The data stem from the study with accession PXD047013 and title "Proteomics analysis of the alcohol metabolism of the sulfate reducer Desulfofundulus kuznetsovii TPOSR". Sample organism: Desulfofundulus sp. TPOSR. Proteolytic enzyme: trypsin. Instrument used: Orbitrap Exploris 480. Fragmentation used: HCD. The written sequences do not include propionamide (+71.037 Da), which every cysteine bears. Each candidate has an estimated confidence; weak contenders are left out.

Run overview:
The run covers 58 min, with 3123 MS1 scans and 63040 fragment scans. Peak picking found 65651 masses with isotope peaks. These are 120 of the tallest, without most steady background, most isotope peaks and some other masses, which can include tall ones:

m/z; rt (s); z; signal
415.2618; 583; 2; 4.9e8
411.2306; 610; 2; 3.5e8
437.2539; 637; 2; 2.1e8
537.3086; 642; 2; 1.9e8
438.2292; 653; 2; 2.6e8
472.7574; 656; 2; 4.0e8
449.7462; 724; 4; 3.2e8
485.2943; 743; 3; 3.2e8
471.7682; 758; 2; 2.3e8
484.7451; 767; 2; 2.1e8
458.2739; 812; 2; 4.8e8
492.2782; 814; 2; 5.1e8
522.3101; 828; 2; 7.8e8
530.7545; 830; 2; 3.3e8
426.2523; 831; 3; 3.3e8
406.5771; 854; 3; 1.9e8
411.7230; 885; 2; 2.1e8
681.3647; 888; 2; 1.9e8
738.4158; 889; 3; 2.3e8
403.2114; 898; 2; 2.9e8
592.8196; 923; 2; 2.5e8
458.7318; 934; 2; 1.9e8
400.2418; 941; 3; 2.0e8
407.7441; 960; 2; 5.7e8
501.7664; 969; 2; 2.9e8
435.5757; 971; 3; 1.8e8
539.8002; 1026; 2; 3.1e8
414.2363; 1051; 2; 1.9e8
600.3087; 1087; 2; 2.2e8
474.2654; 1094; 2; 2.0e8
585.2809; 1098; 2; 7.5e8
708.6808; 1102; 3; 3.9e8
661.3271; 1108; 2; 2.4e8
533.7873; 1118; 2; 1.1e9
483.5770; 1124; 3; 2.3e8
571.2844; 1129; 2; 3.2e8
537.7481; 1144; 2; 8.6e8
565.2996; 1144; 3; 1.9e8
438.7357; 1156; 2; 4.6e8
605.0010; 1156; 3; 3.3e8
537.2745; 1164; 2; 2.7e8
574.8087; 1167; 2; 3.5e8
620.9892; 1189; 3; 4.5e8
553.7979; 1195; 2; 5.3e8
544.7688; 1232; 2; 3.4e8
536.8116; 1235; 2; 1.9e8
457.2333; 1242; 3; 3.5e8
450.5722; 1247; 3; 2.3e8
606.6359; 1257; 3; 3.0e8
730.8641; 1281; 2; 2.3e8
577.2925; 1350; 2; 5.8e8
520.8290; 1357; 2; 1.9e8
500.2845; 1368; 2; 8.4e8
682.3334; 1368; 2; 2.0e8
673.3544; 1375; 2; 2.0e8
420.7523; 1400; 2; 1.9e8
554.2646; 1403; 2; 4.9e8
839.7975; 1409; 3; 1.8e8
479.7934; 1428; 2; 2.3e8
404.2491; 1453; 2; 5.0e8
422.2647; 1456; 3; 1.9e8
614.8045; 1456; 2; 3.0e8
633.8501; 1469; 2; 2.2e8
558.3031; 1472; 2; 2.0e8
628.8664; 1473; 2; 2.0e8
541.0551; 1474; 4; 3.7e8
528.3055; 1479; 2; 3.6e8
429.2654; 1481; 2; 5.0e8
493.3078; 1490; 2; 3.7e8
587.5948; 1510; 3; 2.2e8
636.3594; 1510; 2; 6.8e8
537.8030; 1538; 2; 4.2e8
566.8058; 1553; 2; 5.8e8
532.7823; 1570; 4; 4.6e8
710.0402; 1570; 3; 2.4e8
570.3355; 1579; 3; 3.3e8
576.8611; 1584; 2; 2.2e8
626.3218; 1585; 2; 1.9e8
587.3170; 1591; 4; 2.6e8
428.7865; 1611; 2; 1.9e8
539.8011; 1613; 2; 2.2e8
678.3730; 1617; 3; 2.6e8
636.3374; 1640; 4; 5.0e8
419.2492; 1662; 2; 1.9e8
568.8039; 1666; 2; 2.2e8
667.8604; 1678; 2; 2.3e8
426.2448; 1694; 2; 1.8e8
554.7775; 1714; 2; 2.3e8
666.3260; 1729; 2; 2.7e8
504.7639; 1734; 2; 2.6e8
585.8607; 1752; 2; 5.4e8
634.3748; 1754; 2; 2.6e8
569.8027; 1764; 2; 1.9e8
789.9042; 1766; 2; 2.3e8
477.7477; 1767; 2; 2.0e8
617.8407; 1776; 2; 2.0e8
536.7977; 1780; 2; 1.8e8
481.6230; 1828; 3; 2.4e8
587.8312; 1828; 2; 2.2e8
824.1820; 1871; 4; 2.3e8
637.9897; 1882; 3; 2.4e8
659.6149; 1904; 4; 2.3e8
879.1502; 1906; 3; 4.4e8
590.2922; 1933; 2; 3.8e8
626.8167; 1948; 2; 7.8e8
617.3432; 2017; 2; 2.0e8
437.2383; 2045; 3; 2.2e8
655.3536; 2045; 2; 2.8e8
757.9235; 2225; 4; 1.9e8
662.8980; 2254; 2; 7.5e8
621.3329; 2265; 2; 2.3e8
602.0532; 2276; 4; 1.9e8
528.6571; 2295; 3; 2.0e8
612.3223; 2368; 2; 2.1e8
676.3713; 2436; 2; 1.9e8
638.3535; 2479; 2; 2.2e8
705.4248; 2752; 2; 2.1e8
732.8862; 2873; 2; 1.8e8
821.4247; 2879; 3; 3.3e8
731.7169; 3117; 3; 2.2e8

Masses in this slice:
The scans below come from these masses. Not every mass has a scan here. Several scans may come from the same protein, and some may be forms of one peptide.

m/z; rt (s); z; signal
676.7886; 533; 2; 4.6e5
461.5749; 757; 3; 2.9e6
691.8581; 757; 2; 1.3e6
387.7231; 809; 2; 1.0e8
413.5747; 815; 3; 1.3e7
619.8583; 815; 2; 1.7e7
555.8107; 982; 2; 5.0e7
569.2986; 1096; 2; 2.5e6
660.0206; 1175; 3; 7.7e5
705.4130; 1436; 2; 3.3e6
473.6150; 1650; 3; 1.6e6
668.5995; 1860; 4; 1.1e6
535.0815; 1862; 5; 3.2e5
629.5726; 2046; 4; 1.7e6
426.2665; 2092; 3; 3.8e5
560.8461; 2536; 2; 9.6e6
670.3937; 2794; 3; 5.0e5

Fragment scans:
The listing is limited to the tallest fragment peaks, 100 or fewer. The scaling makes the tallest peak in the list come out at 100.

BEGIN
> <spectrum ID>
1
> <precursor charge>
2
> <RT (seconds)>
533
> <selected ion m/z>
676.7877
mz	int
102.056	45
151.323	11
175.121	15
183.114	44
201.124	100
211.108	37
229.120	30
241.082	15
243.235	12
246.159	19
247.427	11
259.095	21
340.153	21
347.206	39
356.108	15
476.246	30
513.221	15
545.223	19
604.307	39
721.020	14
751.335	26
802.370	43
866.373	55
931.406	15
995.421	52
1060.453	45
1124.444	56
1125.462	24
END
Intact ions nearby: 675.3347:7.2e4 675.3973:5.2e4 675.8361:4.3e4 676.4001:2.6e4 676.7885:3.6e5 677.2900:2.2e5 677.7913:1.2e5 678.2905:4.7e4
Matched peaks: 175.121 (y1), 246.159 (y2), 347.206 (y3), 476.246 (y4), 604.307 (y5), 751.335 (y6), 866.373 (y7), 995.421 (y8), 1124.444 (y9), 229.120 (b2), 802.370 (y7-CH4SO), 1060.453 (y9-CH4SO), 211.108 (b2-H2O), 340.153 (b3-H2O), 102.056 (a1), 201.124 (a2), 241.082 (internal-EE-H2O), 259.095 (internal-EE)
Top candidate: EVEEDM(+15.99)QETAR, 0.99

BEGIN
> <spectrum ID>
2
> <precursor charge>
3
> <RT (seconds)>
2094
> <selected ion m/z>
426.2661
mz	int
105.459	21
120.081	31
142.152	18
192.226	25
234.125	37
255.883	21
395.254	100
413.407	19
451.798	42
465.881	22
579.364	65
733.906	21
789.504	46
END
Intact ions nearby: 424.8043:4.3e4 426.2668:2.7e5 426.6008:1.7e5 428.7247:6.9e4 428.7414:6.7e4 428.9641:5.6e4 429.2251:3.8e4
Matched peaks: 579.364 (y4), 789.504 (y6), 395.254 (y6^2+), 451.798 (y7^2+), 234.125 (a2), 120.081 (imm(F))
Top candidate: NFILPIYLKR, 0.90

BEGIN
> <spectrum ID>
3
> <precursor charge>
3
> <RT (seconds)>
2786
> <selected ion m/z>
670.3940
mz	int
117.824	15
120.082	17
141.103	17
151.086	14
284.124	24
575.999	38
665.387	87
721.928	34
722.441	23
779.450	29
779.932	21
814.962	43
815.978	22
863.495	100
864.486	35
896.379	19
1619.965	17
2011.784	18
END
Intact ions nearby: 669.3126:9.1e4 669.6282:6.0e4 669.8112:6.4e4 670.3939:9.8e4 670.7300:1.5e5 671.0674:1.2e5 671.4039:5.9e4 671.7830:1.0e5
Matched peaks: 665.387 (y11^2+), 721.928 (y12^2+), 779.450 (y13^2+), 814.962 (y14^2+), 863.495 (y15^2+), 575.999 (y15^3+), 284.124 (internal-PAD), 120.082 (imm(F))
Top candidate: LGIPADLPLVVQISRFDR, 0.90

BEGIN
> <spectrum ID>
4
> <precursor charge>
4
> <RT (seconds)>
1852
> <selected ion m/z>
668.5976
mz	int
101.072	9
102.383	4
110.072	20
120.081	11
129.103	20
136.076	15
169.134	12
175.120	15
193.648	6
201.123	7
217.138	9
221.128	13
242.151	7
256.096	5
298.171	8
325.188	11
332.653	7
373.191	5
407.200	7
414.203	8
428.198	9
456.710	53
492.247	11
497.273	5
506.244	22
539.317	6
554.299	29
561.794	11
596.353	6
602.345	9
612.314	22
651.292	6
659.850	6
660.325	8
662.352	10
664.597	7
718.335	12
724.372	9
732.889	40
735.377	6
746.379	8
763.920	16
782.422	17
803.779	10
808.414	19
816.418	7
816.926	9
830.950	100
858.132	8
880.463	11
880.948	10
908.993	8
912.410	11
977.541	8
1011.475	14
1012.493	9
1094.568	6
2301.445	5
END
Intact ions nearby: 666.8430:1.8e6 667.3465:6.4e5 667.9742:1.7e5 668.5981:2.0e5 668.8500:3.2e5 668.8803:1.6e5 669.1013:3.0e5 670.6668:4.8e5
Matched peaks: 175.120 (y1), 298.171 (y4^2+), 561.794 (y9^2+), 612.314 (y10^2+), 732.889 (y12^2+), 782.422 (y13^2+), 830.950 (y14^2+), 554.299 (y14^3+), 908.993 (y16^2+), 808.414 (y21^3+), 718.335 (b6), 428.198 (b7^2+), 912.410 (b8), 456.710 (b8^2+), 1011.475 (b9), 506.244 (b9^2+), 659.850 (y11-H2O^2+), 724.372 (y12-NH3^2+), 221.128 (a2), 242.151 (internal-QI), 325.188 (internal-PVQ), 539.317 (internal-PVQIT), 101.072 (imm(Q)), 110.072 (imm(H)), 120.081 (imm(F)), 136.076 (imm(Y))
Top candidate: TFHNAFHGVPVQITPAMLDTYRR, 0.99

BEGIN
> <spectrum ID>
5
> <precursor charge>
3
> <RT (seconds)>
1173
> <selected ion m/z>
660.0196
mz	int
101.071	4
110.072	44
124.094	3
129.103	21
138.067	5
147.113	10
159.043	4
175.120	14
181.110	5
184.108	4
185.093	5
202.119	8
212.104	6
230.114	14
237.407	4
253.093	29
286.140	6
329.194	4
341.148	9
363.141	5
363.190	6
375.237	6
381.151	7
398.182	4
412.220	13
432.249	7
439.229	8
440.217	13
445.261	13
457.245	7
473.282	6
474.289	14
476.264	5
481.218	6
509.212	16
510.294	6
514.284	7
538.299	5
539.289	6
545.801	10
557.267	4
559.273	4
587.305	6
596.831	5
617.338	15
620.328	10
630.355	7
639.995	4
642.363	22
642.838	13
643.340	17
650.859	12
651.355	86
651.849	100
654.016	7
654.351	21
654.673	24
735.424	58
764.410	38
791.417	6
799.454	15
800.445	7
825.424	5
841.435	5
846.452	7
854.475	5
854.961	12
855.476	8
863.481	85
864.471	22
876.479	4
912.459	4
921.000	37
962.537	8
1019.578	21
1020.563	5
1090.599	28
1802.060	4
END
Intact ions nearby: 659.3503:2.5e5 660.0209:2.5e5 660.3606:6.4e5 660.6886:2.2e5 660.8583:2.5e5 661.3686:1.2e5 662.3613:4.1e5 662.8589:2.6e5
Matched peaks: 175.120 (y1), 329.194 (y3), 620.328 (y6), 445.261 (y8^2+), 630.355 (y12^2+), 735.424 (y14^2+), 799.454 (y15^2+), 863.481 (y16^2+), 921.000 (y17^2+), 253.093 (b2), 381.151 (b3), 509.212 (b4), 825.424 (b15^2+), 854.475 (y16-H2O^2+), 854.961 (y16-NH3^2+), 363.141 (b3-H2O), 481.218 (a4), 654.016 (precursor-H2O^3+), 654.351 (precursor-NH3^3+), 101.071 (imm(Q)), 110.072 (imm(H))
Top candidate: HDQQPLGLAEIRPGHPGR, 0.99

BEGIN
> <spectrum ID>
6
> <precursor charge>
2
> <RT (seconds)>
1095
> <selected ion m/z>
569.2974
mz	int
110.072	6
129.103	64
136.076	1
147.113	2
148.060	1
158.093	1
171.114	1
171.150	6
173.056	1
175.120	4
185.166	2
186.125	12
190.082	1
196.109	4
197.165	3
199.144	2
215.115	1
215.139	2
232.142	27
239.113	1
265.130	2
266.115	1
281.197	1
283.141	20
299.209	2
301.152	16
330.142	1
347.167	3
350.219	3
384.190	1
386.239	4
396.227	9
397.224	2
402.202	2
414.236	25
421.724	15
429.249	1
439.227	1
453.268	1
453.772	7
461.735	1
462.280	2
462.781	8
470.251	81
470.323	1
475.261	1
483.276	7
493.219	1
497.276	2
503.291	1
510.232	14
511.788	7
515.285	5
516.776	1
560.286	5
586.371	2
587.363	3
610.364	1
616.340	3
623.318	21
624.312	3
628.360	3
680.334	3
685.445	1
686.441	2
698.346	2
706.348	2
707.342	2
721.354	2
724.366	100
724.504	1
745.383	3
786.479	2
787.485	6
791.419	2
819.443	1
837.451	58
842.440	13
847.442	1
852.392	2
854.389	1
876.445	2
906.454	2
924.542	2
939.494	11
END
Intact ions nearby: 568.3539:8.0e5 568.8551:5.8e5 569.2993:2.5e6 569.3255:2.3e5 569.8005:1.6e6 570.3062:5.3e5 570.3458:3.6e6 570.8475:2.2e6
Matched peaks: 175.120 (y1), 232.142 (y2), 347.167 (y3), 510.232 (y4), 623.318 (y5), 724.366 (y6), 837.451 (y7), 483.276 (y8^2+), 511.788 (y9^2+), 173.056 (b2), 301.152 (b3), 414.236 (b4), 515.285 (b5), 906.454 (b8), 158.093 (y1-NH3), 215.115 (y2-NH3), 330.142 (y3-NH3), 706.348 (y6-H2O), 707.342 (y6-NH3), 819.443 (y7-H2O), 283.141 (b3-H2O), 396.227 (b4-H2O), 497.276 (b5-H2O), 610.364 (b6-H2O), 386.239 (a4), 186.125 (internal-GK), 215.139 (internal-IT), 299.209 (internal-GKI), 136.076 (imm(Y))
Top candidate: DGKITLYDGR, 0.90

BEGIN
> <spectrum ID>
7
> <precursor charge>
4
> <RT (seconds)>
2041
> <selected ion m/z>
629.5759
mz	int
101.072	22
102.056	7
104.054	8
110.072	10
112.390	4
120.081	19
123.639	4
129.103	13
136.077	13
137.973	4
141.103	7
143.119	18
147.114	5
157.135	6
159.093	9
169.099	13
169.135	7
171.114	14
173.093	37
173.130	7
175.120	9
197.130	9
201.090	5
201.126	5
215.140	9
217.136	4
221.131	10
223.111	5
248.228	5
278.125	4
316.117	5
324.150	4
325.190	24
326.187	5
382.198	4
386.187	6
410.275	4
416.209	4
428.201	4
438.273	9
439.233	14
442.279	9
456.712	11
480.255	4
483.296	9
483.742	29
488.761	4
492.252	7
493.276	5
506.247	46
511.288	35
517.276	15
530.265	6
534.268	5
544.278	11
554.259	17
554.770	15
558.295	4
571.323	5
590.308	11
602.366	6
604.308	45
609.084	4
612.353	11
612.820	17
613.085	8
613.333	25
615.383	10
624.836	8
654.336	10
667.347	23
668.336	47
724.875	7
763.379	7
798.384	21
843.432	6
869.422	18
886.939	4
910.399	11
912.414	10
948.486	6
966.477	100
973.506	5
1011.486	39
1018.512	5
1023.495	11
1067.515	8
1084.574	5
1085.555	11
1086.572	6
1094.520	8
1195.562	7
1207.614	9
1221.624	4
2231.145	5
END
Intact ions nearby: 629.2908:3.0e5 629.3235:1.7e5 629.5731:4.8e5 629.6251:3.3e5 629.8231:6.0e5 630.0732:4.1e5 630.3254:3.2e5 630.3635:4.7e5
Against scan 4, this peptide measures about 156.09 Da lighter. Shared peaks include that scan's b7^2+, b8, b8^2+, b9, b9^2+ and y1. Shifted by that mass, divided by the ion's charge: scan 4's y9^2+ to 483.742 (y8^2+ here), y10^2+ to 534.268 (y9^2+ here).
Matched peaks: 175.120 (y1), 439.233 (y3), 554.259 (y4), 667.347 (y5), 798.384 (y6), 869.422 (y7), 966.477 (y8), 483.742 (y8^2+), 1067.515 (y9), 534.268 (y9^2+), 386.187 (b3), 428.201 (b7^2+), 912.414 (b8), 456.712 (b8^2+), 1011.486 (b9), 506.247 (b9^2+), 554.770 (b10^2+), 1207.614 (b11), 604.308 (b11^2+), 668.336 (b12^2+), 724.875 (b13^2+), 517.276 (b14^3+), 221.131 (a2), 141.103 (internal-PA-CO), 169.099 (internal-PA), 169.135 (internal-VP-CO), 197.130 (internal-VP), 215.140 (internal-IT), 325.190 (internal-PVQ), 438.273 (internal-PVQI), 101.072 (imm(Q)), 104.054 (imm(M)), 110.072 (imm(H)), 120.081 (imm(F)), 136.077 (imm(Y))
Top candidate: TFHNAFHGVPVQITPAMLDTYR, 0.99

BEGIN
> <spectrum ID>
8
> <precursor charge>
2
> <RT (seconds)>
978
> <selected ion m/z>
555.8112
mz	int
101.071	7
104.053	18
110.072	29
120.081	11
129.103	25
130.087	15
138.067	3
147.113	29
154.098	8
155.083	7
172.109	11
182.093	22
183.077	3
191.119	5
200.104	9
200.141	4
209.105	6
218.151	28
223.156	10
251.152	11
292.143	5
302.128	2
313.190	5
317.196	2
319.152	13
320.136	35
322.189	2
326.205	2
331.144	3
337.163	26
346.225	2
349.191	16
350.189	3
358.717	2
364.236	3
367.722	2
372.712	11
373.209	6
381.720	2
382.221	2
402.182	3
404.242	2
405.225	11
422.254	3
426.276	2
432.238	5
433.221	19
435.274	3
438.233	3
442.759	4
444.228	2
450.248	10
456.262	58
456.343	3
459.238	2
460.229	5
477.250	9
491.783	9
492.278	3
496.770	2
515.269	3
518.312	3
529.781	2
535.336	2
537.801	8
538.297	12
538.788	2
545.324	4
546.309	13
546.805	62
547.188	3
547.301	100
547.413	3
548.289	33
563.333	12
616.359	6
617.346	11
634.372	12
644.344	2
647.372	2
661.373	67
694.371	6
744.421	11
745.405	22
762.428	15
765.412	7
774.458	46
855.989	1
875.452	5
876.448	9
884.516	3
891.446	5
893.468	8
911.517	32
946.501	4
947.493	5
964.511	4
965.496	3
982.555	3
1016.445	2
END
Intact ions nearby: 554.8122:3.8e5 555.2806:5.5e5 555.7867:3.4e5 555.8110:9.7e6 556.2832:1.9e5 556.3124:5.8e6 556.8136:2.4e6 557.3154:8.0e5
Matched peaks: 147.113 (y1), 218.151 (y2), 349.191 (y3), 477.250 (y4), 548.289 (y5), 661.373 (y6), 774.458 (y7), 911.517 (y8), 456.262 (y8^2+), 982.555 (y9), 491.783 (y9^2+), 200.104 (b2), 337.163 (b3), 450.248 (b4), 563.333 (b5), 634.372 (b6), 762.428 (b7), 381.720 (b7^2+), 893.468 (b8), 964.511 (b9), 129.103 (y1-H2O), 130.087 (y1-NH3), 200.141 (y2-H2O), 459.238 (y4-H2O), 460.229 (y4-NH3), 644.344 (y6-NH3), 182.093 (b2-H2O), 183.077 (b2-NH3), 319.152 (b3-H2O), 320.136 (b3-NH3), 432.238 (b4-H2O), 433.221 (b4-NH3), 545.324 (b5-H2O), 546.309 (b5-NH3), 616.359 (b6-H2O), 617.346 (b6-NH3), 744.421 (b7-H2O), 745.405 (b7-NH3), 372.712 (b7-H2O^2+), 373.209 (b7-NH3^2+), 875.452 (b8-H2O), 876.448 (b8-NH3), 438.233 (b8-H2O^2+), 946.501 (b9-H2O), 101.071 (a1), 172.109 (a2), 422.254 (a4), 535.336 (a5), 546.805 (precursor-H2O^2+), 547.301 (precursor-NH3^2+), 209.105 (internal-AH), 223.156 (internal-HI-CO), 251.152 (internal-HI), 313.190 (internal-LAQ), 322.189 (internal-AHI), 331.144 (internal-AQM), 364.236 (internal-HIL), 402.182 (internal-AQMA), 426.276 (internal-ILAQ), 435.274 (internal-AHIL), 444.228 (internal-LAQM), 104.053 (imm(M)), 110.072 (imm(H))
Top candidate: QAHILAQMAK, 0.99

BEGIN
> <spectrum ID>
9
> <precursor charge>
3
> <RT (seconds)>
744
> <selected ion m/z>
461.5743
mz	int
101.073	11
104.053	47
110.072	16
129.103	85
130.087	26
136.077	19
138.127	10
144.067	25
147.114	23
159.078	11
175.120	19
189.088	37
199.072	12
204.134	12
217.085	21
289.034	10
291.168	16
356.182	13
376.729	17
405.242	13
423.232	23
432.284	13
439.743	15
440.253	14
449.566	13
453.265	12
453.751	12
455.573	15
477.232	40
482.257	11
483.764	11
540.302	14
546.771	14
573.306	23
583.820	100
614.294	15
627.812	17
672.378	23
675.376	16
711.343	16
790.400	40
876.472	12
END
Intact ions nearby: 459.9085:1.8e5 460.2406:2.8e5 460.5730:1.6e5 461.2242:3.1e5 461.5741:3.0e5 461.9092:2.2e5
Matched peaks: 147.114 (y1), 204.134 (y2), 291.168 (y3), 477.232 (y5), 614.294 (y6), 711.343 (y7), 356.182 (y7^2+), 483.764 (y9^2+), 540.302 (y10^2+), 583.820 (y11^2+), 423.232 (y12^3+), 217.085 (b2), 573.306 (b5), 672.378 (b6), 453.751 (b8^2+), 482.257 (b9^2+), 546.771 (b10^2+), 129.103 (y1-H2O), 130.087 (y1-NH3), 199.072 (b2-H2O), 189.088 (a2), 455.573 (precursor-H2O^3+), 110.072 (imm(H))
Top candidate: DTSLRVPHGESGK, 0.99

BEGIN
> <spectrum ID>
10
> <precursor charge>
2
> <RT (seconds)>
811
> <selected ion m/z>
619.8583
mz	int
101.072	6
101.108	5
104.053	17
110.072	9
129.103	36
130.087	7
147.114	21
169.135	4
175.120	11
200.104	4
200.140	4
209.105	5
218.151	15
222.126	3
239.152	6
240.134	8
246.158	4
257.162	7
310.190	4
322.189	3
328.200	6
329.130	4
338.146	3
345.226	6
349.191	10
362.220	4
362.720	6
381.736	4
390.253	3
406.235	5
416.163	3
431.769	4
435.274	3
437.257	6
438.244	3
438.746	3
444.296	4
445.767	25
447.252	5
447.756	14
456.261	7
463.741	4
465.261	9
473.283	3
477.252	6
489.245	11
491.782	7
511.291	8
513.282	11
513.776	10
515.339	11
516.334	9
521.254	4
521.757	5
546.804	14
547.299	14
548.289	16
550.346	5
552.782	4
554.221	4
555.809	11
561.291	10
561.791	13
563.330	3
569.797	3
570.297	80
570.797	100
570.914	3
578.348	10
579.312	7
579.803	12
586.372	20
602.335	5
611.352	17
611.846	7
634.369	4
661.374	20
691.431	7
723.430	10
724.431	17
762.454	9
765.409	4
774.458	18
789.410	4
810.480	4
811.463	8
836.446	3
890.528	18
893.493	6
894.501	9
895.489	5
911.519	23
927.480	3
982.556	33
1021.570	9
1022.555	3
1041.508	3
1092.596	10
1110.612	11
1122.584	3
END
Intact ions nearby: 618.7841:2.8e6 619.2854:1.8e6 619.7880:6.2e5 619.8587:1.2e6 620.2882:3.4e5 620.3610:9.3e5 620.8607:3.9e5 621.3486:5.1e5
Against scan 8, this peptide measures about 128.09 Da heavier. Recurring here: scan 8's y4, y5, y6, y7, y8, y8^2+, y9 and y9^2+. Moved by the same mass: scan 8's b2 to 328.200 (b3 here), b3 to 465.261 (b4 here), b4 to 578.348 (b5 here), b5 to 691.431 (b6 here), b7 to 890.528 (b8 here).
Matched peaks: 147.114 (y1), 218.151 (y2), 349.191 (y3), 477.252 (y4), 548.289 (y5), 661.374 (y6), 774.458 (y7), 911.519 (y8), 456.261 (y8^2+), 982.556 (y9), 491.782 (y9^2+), 1110.612 (y10), 555.809 (y10^2+), 257.162 (b2), 328.200 (b3), 465.261 (b4), 578.348 (b5), 691.431 (b6), 381.736 (b7^2+), 890.528 (b8), 445.767 (b8^2+), 1021.570 (b9), 511.291 (b9^2+), 1092.596 (b10), 546.804 (b10^2+), 129.103 (y1-H2O), 130.087 (y1-NH3), 200.140 (y2-H2O), 894.501 (y8-NH3), 447.756 (y8-NH3^2+), 547.299 (y10-NH3^2+), 239.152 (b2-H2O), 240.134 (b2-NH3), 310.190 (b3-H2O), 447.252 (b4-H2O), 437.257 (b8-NH3^2+), 101.108 (a1), 550.346 (a5), 611.352 (precursor-NH3^2+), 200.104 (internal-QA), 209.105 (internal-AH), 322.189 (internal-AHI), 435.274 (internal-AHIL), 101.072 (imm(Q)), 104.053 (imm(M)), 110.072 (imm(H))
Top candidate: KQAHILAQMAK, 0.99

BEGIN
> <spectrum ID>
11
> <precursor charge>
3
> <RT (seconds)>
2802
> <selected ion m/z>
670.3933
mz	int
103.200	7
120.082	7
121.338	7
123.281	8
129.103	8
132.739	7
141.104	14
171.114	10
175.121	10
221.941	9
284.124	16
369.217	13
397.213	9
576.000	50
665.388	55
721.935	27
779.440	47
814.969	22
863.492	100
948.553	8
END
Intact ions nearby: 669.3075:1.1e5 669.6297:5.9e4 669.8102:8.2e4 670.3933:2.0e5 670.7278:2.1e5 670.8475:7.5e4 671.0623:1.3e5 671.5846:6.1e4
Same precursor as scan 3 and at about the same time. The peaks in common include that scan's y11^2+, y12^2+, y13^2+, y14^2+, y15^2+ and y15^3+.
Matched peaks: 175.121 (y1), 665.388 (y11^2+), 721.935 (y12^2+), 779.440 (y13^2+), 814.969 (y14^2+), 863.492 (y15^2+), 576.000 (y15^3+), 948.553 (y17^2+), 171.114 (b2), 284.124 (internal-PAD), 397.213 (internal-IPAD), 120.082 (imm(F))
Top candidate: LGIPADLPLVVQISRFDR, 0.99

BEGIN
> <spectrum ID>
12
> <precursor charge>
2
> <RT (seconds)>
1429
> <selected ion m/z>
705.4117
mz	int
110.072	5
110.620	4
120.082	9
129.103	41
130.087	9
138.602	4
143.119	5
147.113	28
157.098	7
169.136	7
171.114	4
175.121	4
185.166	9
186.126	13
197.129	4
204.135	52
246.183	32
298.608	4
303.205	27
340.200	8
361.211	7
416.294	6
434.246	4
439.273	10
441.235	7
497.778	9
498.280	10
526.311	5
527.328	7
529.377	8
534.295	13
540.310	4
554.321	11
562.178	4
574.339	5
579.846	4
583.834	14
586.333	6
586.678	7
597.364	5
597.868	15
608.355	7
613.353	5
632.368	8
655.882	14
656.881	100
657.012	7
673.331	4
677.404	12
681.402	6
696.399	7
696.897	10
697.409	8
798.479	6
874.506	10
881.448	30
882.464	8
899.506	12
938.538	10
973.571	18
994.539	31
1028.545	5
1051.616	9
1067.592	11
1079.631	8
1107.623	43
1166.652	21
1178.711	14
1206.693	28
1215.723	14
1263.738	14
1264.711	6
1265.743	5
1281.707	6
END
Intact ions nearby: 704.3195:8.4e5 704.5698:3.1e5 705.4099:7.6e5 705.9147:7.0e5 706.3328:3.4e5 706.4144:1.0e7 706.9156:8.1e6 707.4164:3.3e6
Matched peaks: 147.113 (y1), 204.135 (y2), 303.205 (y3), 416.294 (y4), 529.377 (y5), 798.479 (y8), 527.328 (y10^2+), 655.882 (y13^2+), 157.098 (b2), 881.448 (b9), 441.235 (b9^2+), 994.539 (b10), 497.778 (b10^2+), 1107.623 (b11), 554.321 (b11^2+), 1206.693 (b12), 1263.738 (b13), 632.368 (b13^2+), 130.087 (y1-NH3), 186.126 (y2-H2O), 129.103 (a2), 1079.631 (a11), 696.399 (precursor-H2O^2+), 696.897 (precursor-NH3^2+), 498.280 (b10^2+ iso1)
Top candidate: VGAEVRPGDILVGK, 0.99

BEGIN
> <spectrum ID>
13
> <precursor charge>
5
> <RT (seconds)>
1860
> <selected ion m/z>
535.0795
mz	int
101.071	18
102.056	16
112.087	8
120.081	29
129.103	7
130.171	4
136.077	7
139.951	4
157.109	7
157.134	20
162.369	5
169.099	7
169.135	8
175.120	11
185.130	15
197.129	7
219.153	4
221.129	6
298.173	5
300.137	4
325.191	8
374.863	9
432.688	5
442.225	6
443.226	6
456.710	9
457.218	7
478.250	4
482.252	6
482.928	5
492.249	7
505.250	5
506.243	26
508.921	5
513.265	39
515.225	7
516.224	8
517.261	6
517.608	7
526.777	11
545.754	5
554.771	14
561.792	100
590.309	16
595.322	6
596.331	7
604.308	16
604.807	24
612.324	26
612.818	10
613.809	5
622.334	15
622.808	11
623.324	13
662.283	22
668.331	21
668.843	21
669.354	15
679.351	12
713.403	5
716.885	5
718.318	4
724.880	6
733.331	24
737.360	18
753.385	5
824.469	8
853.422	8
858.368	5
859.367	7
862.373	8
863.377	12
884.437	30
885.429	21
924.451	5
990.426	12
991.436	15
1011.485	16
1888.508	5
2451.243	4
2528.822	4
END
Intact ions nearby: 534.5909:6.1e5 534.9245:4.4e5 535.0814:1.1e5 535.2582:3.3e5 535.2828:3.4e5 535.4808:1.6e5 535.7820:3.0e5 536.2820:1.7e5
Same neutral mass as scan 4, at another charge and at about the same time. The peaks in common include scan 4's b6, b8^2+, b9, b9^2+, y1, y4^2+, y9^2+ and y10^2+.
Matched peaks: 175.120 (y1), 595.322 (y4), 298.173 (y4^2+), 513.265 (y8^2+), 561.792 (y9^2+), 374.863 (y9^3+), 612.324 (y10^2+), 668.843 (y11^2+), 718.318 (b6), 456.710 (b8^2+), 1011.485 (b9), 506.243 (b9^2+), 554.771 (b10^2+), 604.308 (b11^2+), 668.331 (b12^2+), 724.880 (b13^2+), 517.261 (b14^3+), 157.109 (y1-H2O), 545.754 (b10-H2O^2+), 221.129 (a2), 300.137 (internal-PAM), 101.071 (imm(Q)), 112.087 (imm(R-NH3)), 120.081 (imm(F)), 136.077 (imm(Y))
Top candidate: TFHNAFHGVPVQITPAMLDTYRR, 0.99

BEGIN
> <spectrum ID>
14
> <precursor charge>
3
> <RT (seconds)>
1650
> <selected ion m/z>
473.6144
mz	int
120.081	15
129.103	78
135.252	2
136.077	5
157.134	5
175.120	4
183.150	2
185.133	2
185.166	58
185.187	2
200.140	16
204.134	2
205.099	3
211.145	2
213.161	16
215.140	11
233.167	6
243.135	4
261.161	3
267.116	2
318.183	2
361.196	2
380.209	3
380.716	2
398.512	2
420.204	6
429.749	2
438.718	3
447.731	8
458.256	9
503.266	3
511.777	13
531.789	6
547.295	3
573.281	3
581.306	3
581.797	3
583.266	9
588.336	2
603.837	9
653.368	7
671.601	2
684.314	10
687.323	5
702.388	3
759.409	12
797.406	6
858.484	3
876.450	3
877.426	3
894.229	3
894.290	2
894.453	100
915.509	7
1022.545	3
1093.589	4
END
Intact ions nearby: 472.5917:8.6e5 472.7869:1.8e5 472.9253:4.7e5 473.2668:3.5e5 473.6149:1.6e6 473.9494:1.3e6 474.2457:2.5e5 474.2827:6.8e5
Matched peaks: 175.120 (y1), 420.204 (y3), 583.266 (y4), 684.314 (y5), 797.406 (y6), 894.453 (y7), 447.731 (y7^2+), 1022.545 (y8), 511.777 (y8^2+), 1093.589 (y9), 547.295 (y9^2+), 603.837 (y10^2+), 653.368 (y11^2+), 213.161 (b2), 876.450 (y7-H2O), 877.426 (y7-NH3), 438.718 (y7-H2O^2+), 503.266 (y8-NH3^2+), 185.166 (a2), 183.150 (internal-PL-CO), 200.140 (internal-AK), 211.145 (internal-PL), 215.140 (internal-LT), 136.077 (imm(Y))
Top candidate: LVLAKPLTYMNR, 0.99

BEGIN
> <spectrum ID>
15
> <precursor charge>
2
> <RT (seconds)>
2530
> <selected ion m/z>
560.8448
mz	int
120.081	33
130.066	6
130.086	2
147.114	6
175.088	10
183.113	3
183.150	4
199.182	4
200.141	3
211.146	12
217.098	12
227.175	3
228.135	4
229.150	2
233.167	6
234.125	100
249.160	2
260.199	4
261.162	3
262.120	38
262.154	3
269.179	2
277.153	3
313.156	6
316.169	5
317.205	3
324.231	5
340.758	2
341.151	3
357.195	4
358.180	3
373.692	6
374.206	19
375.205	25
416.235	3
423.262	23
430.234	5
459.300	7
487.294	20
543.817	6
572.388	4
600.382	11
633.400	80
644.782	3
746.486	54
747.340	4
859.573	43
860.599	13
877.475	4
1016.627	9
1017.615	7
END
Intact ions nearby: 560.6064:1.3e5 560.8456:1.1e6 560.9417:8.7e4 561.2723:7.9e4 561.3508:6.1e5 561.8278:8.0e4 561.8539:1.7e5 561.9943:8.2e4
Against scan 2, the neutral mass is about 156.10 Da lighter. Shifted by that mass, divided by the ion's charge: that scan's y4 to 423.262 (y3 here), y6 to 633.400 (y5 here), y6^2+ to 317.205 (y5^2+ here).
Matched peaks: 147.114 (y1), 260.199 (y2), 423.262 (y3), 633.400 (y5), 317.205 (y5^2+), 746.486 (y6), 859.573 (y7), 262.120 (b2), 375.205 (b3), 130.086 (y1-NH3), 357.195 (b3-H2O), 358.180 (b3-NH3), 234.125 (a2), 183.150 (internal-LP-CO), 199.182 (internal-IL-CO), 211.146 (internal-LP), 227.175 (internal-IL), 233.167 (internal-FI-CO), 261.162 (internal-FI), 324.231 (internal-ILP), 487.294 (internal-LPIY), 120.081 (imm(F))
Top candidate: NFILPIYLK, 0.99

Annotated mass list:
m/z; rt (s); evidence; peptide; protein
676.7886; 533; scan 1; EVEEDM(+15.99)QETAR; rpoB
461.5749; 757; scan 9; DTSLRVPHGESGK; rpoB
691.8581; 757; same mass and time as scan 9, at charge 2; DTSLRVPHGESGK; rpoB
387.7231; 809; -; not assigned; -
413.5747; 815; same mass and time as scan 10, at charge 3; KQAHILAQMAK; Rubredoxin-like domain-containing protein (A0A1M6LTJ8)
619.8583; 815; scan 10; KQAHILAQMAK; Rubredoxin-like domain-containing protein (A0A1M6LTJ8)
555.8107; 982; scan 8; QAHILAQMAK; Rubredoxin-like domain-containing protein (A0A1M6LTJ8)
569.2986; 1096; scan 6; DGKITLYDGR; rpoB
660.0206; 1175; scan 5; HDQQPLGLAEIRPGHPGR; Trehalose synthase (ADP-glucose) (A0A1M6AI09)
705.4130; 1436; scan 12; VGAEVRPGDILVGK; rpoB
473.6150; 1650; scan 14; LVLAKPLTYMNR; pth
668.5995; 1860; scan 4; TFHNAFHGVPVQITPAMLDTYRR; Trehalose synthase (ADP-glucose) (A0A1M6AI09)
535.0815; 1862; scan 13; TFHNAFHGVPVQITPAMLDTYRR; Trehalose synthase (ADP-glucose) (A0A1M6AI09)
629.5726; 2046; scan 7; TFHNAFHGVPVQITPAMLDTYR; Trehalose synthase (ADP-glucose) (A0A1M6AI09)
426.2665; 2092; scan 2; NFILPIYLKR; Trehalose synthase (ADP-glucose) (A0A1M6AI09)
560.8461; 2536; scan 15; NFILPIYLK; Trehalose synthase (ADP-glucose) (A0A1M6AI09)
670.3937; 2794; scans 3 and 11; LGIPADLPLVVQISRFDR; Trehalose synthase (ADP-glucose) (A0A1M6AI09)

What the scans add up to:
- Scans 1, 6, 9 and 12: 4 peptides of DNA-directed RNA polymerase subunit beta (rpoB, A0A1M6LZP6, Desulfofundulus thermosubterraneus). These scans cover residues 760-773, 802-814, 940-949 and 1084-1094 of its 1151 residues.
- Scans 2, 3, 4, 5, 7, 11, 13 and 15: 6 peptides of Trehalose synthase (ADP-glucose) (SAMN02745219_00154, A0A1M6AI09, Desulfofundulus thermosubterraneus). These scans cover residues 78-100, 119-136, 210-227 and 380-389 of its 402 residues.
- Scans 8 and 10: 2 peptides of Rubredoxin-like domain-containing protein (SAMN02745219_03240, A0A1M6LTJ8, Desulfofundulus thermosubterraneus). These scans cover residues 87-97 of its 110 residues.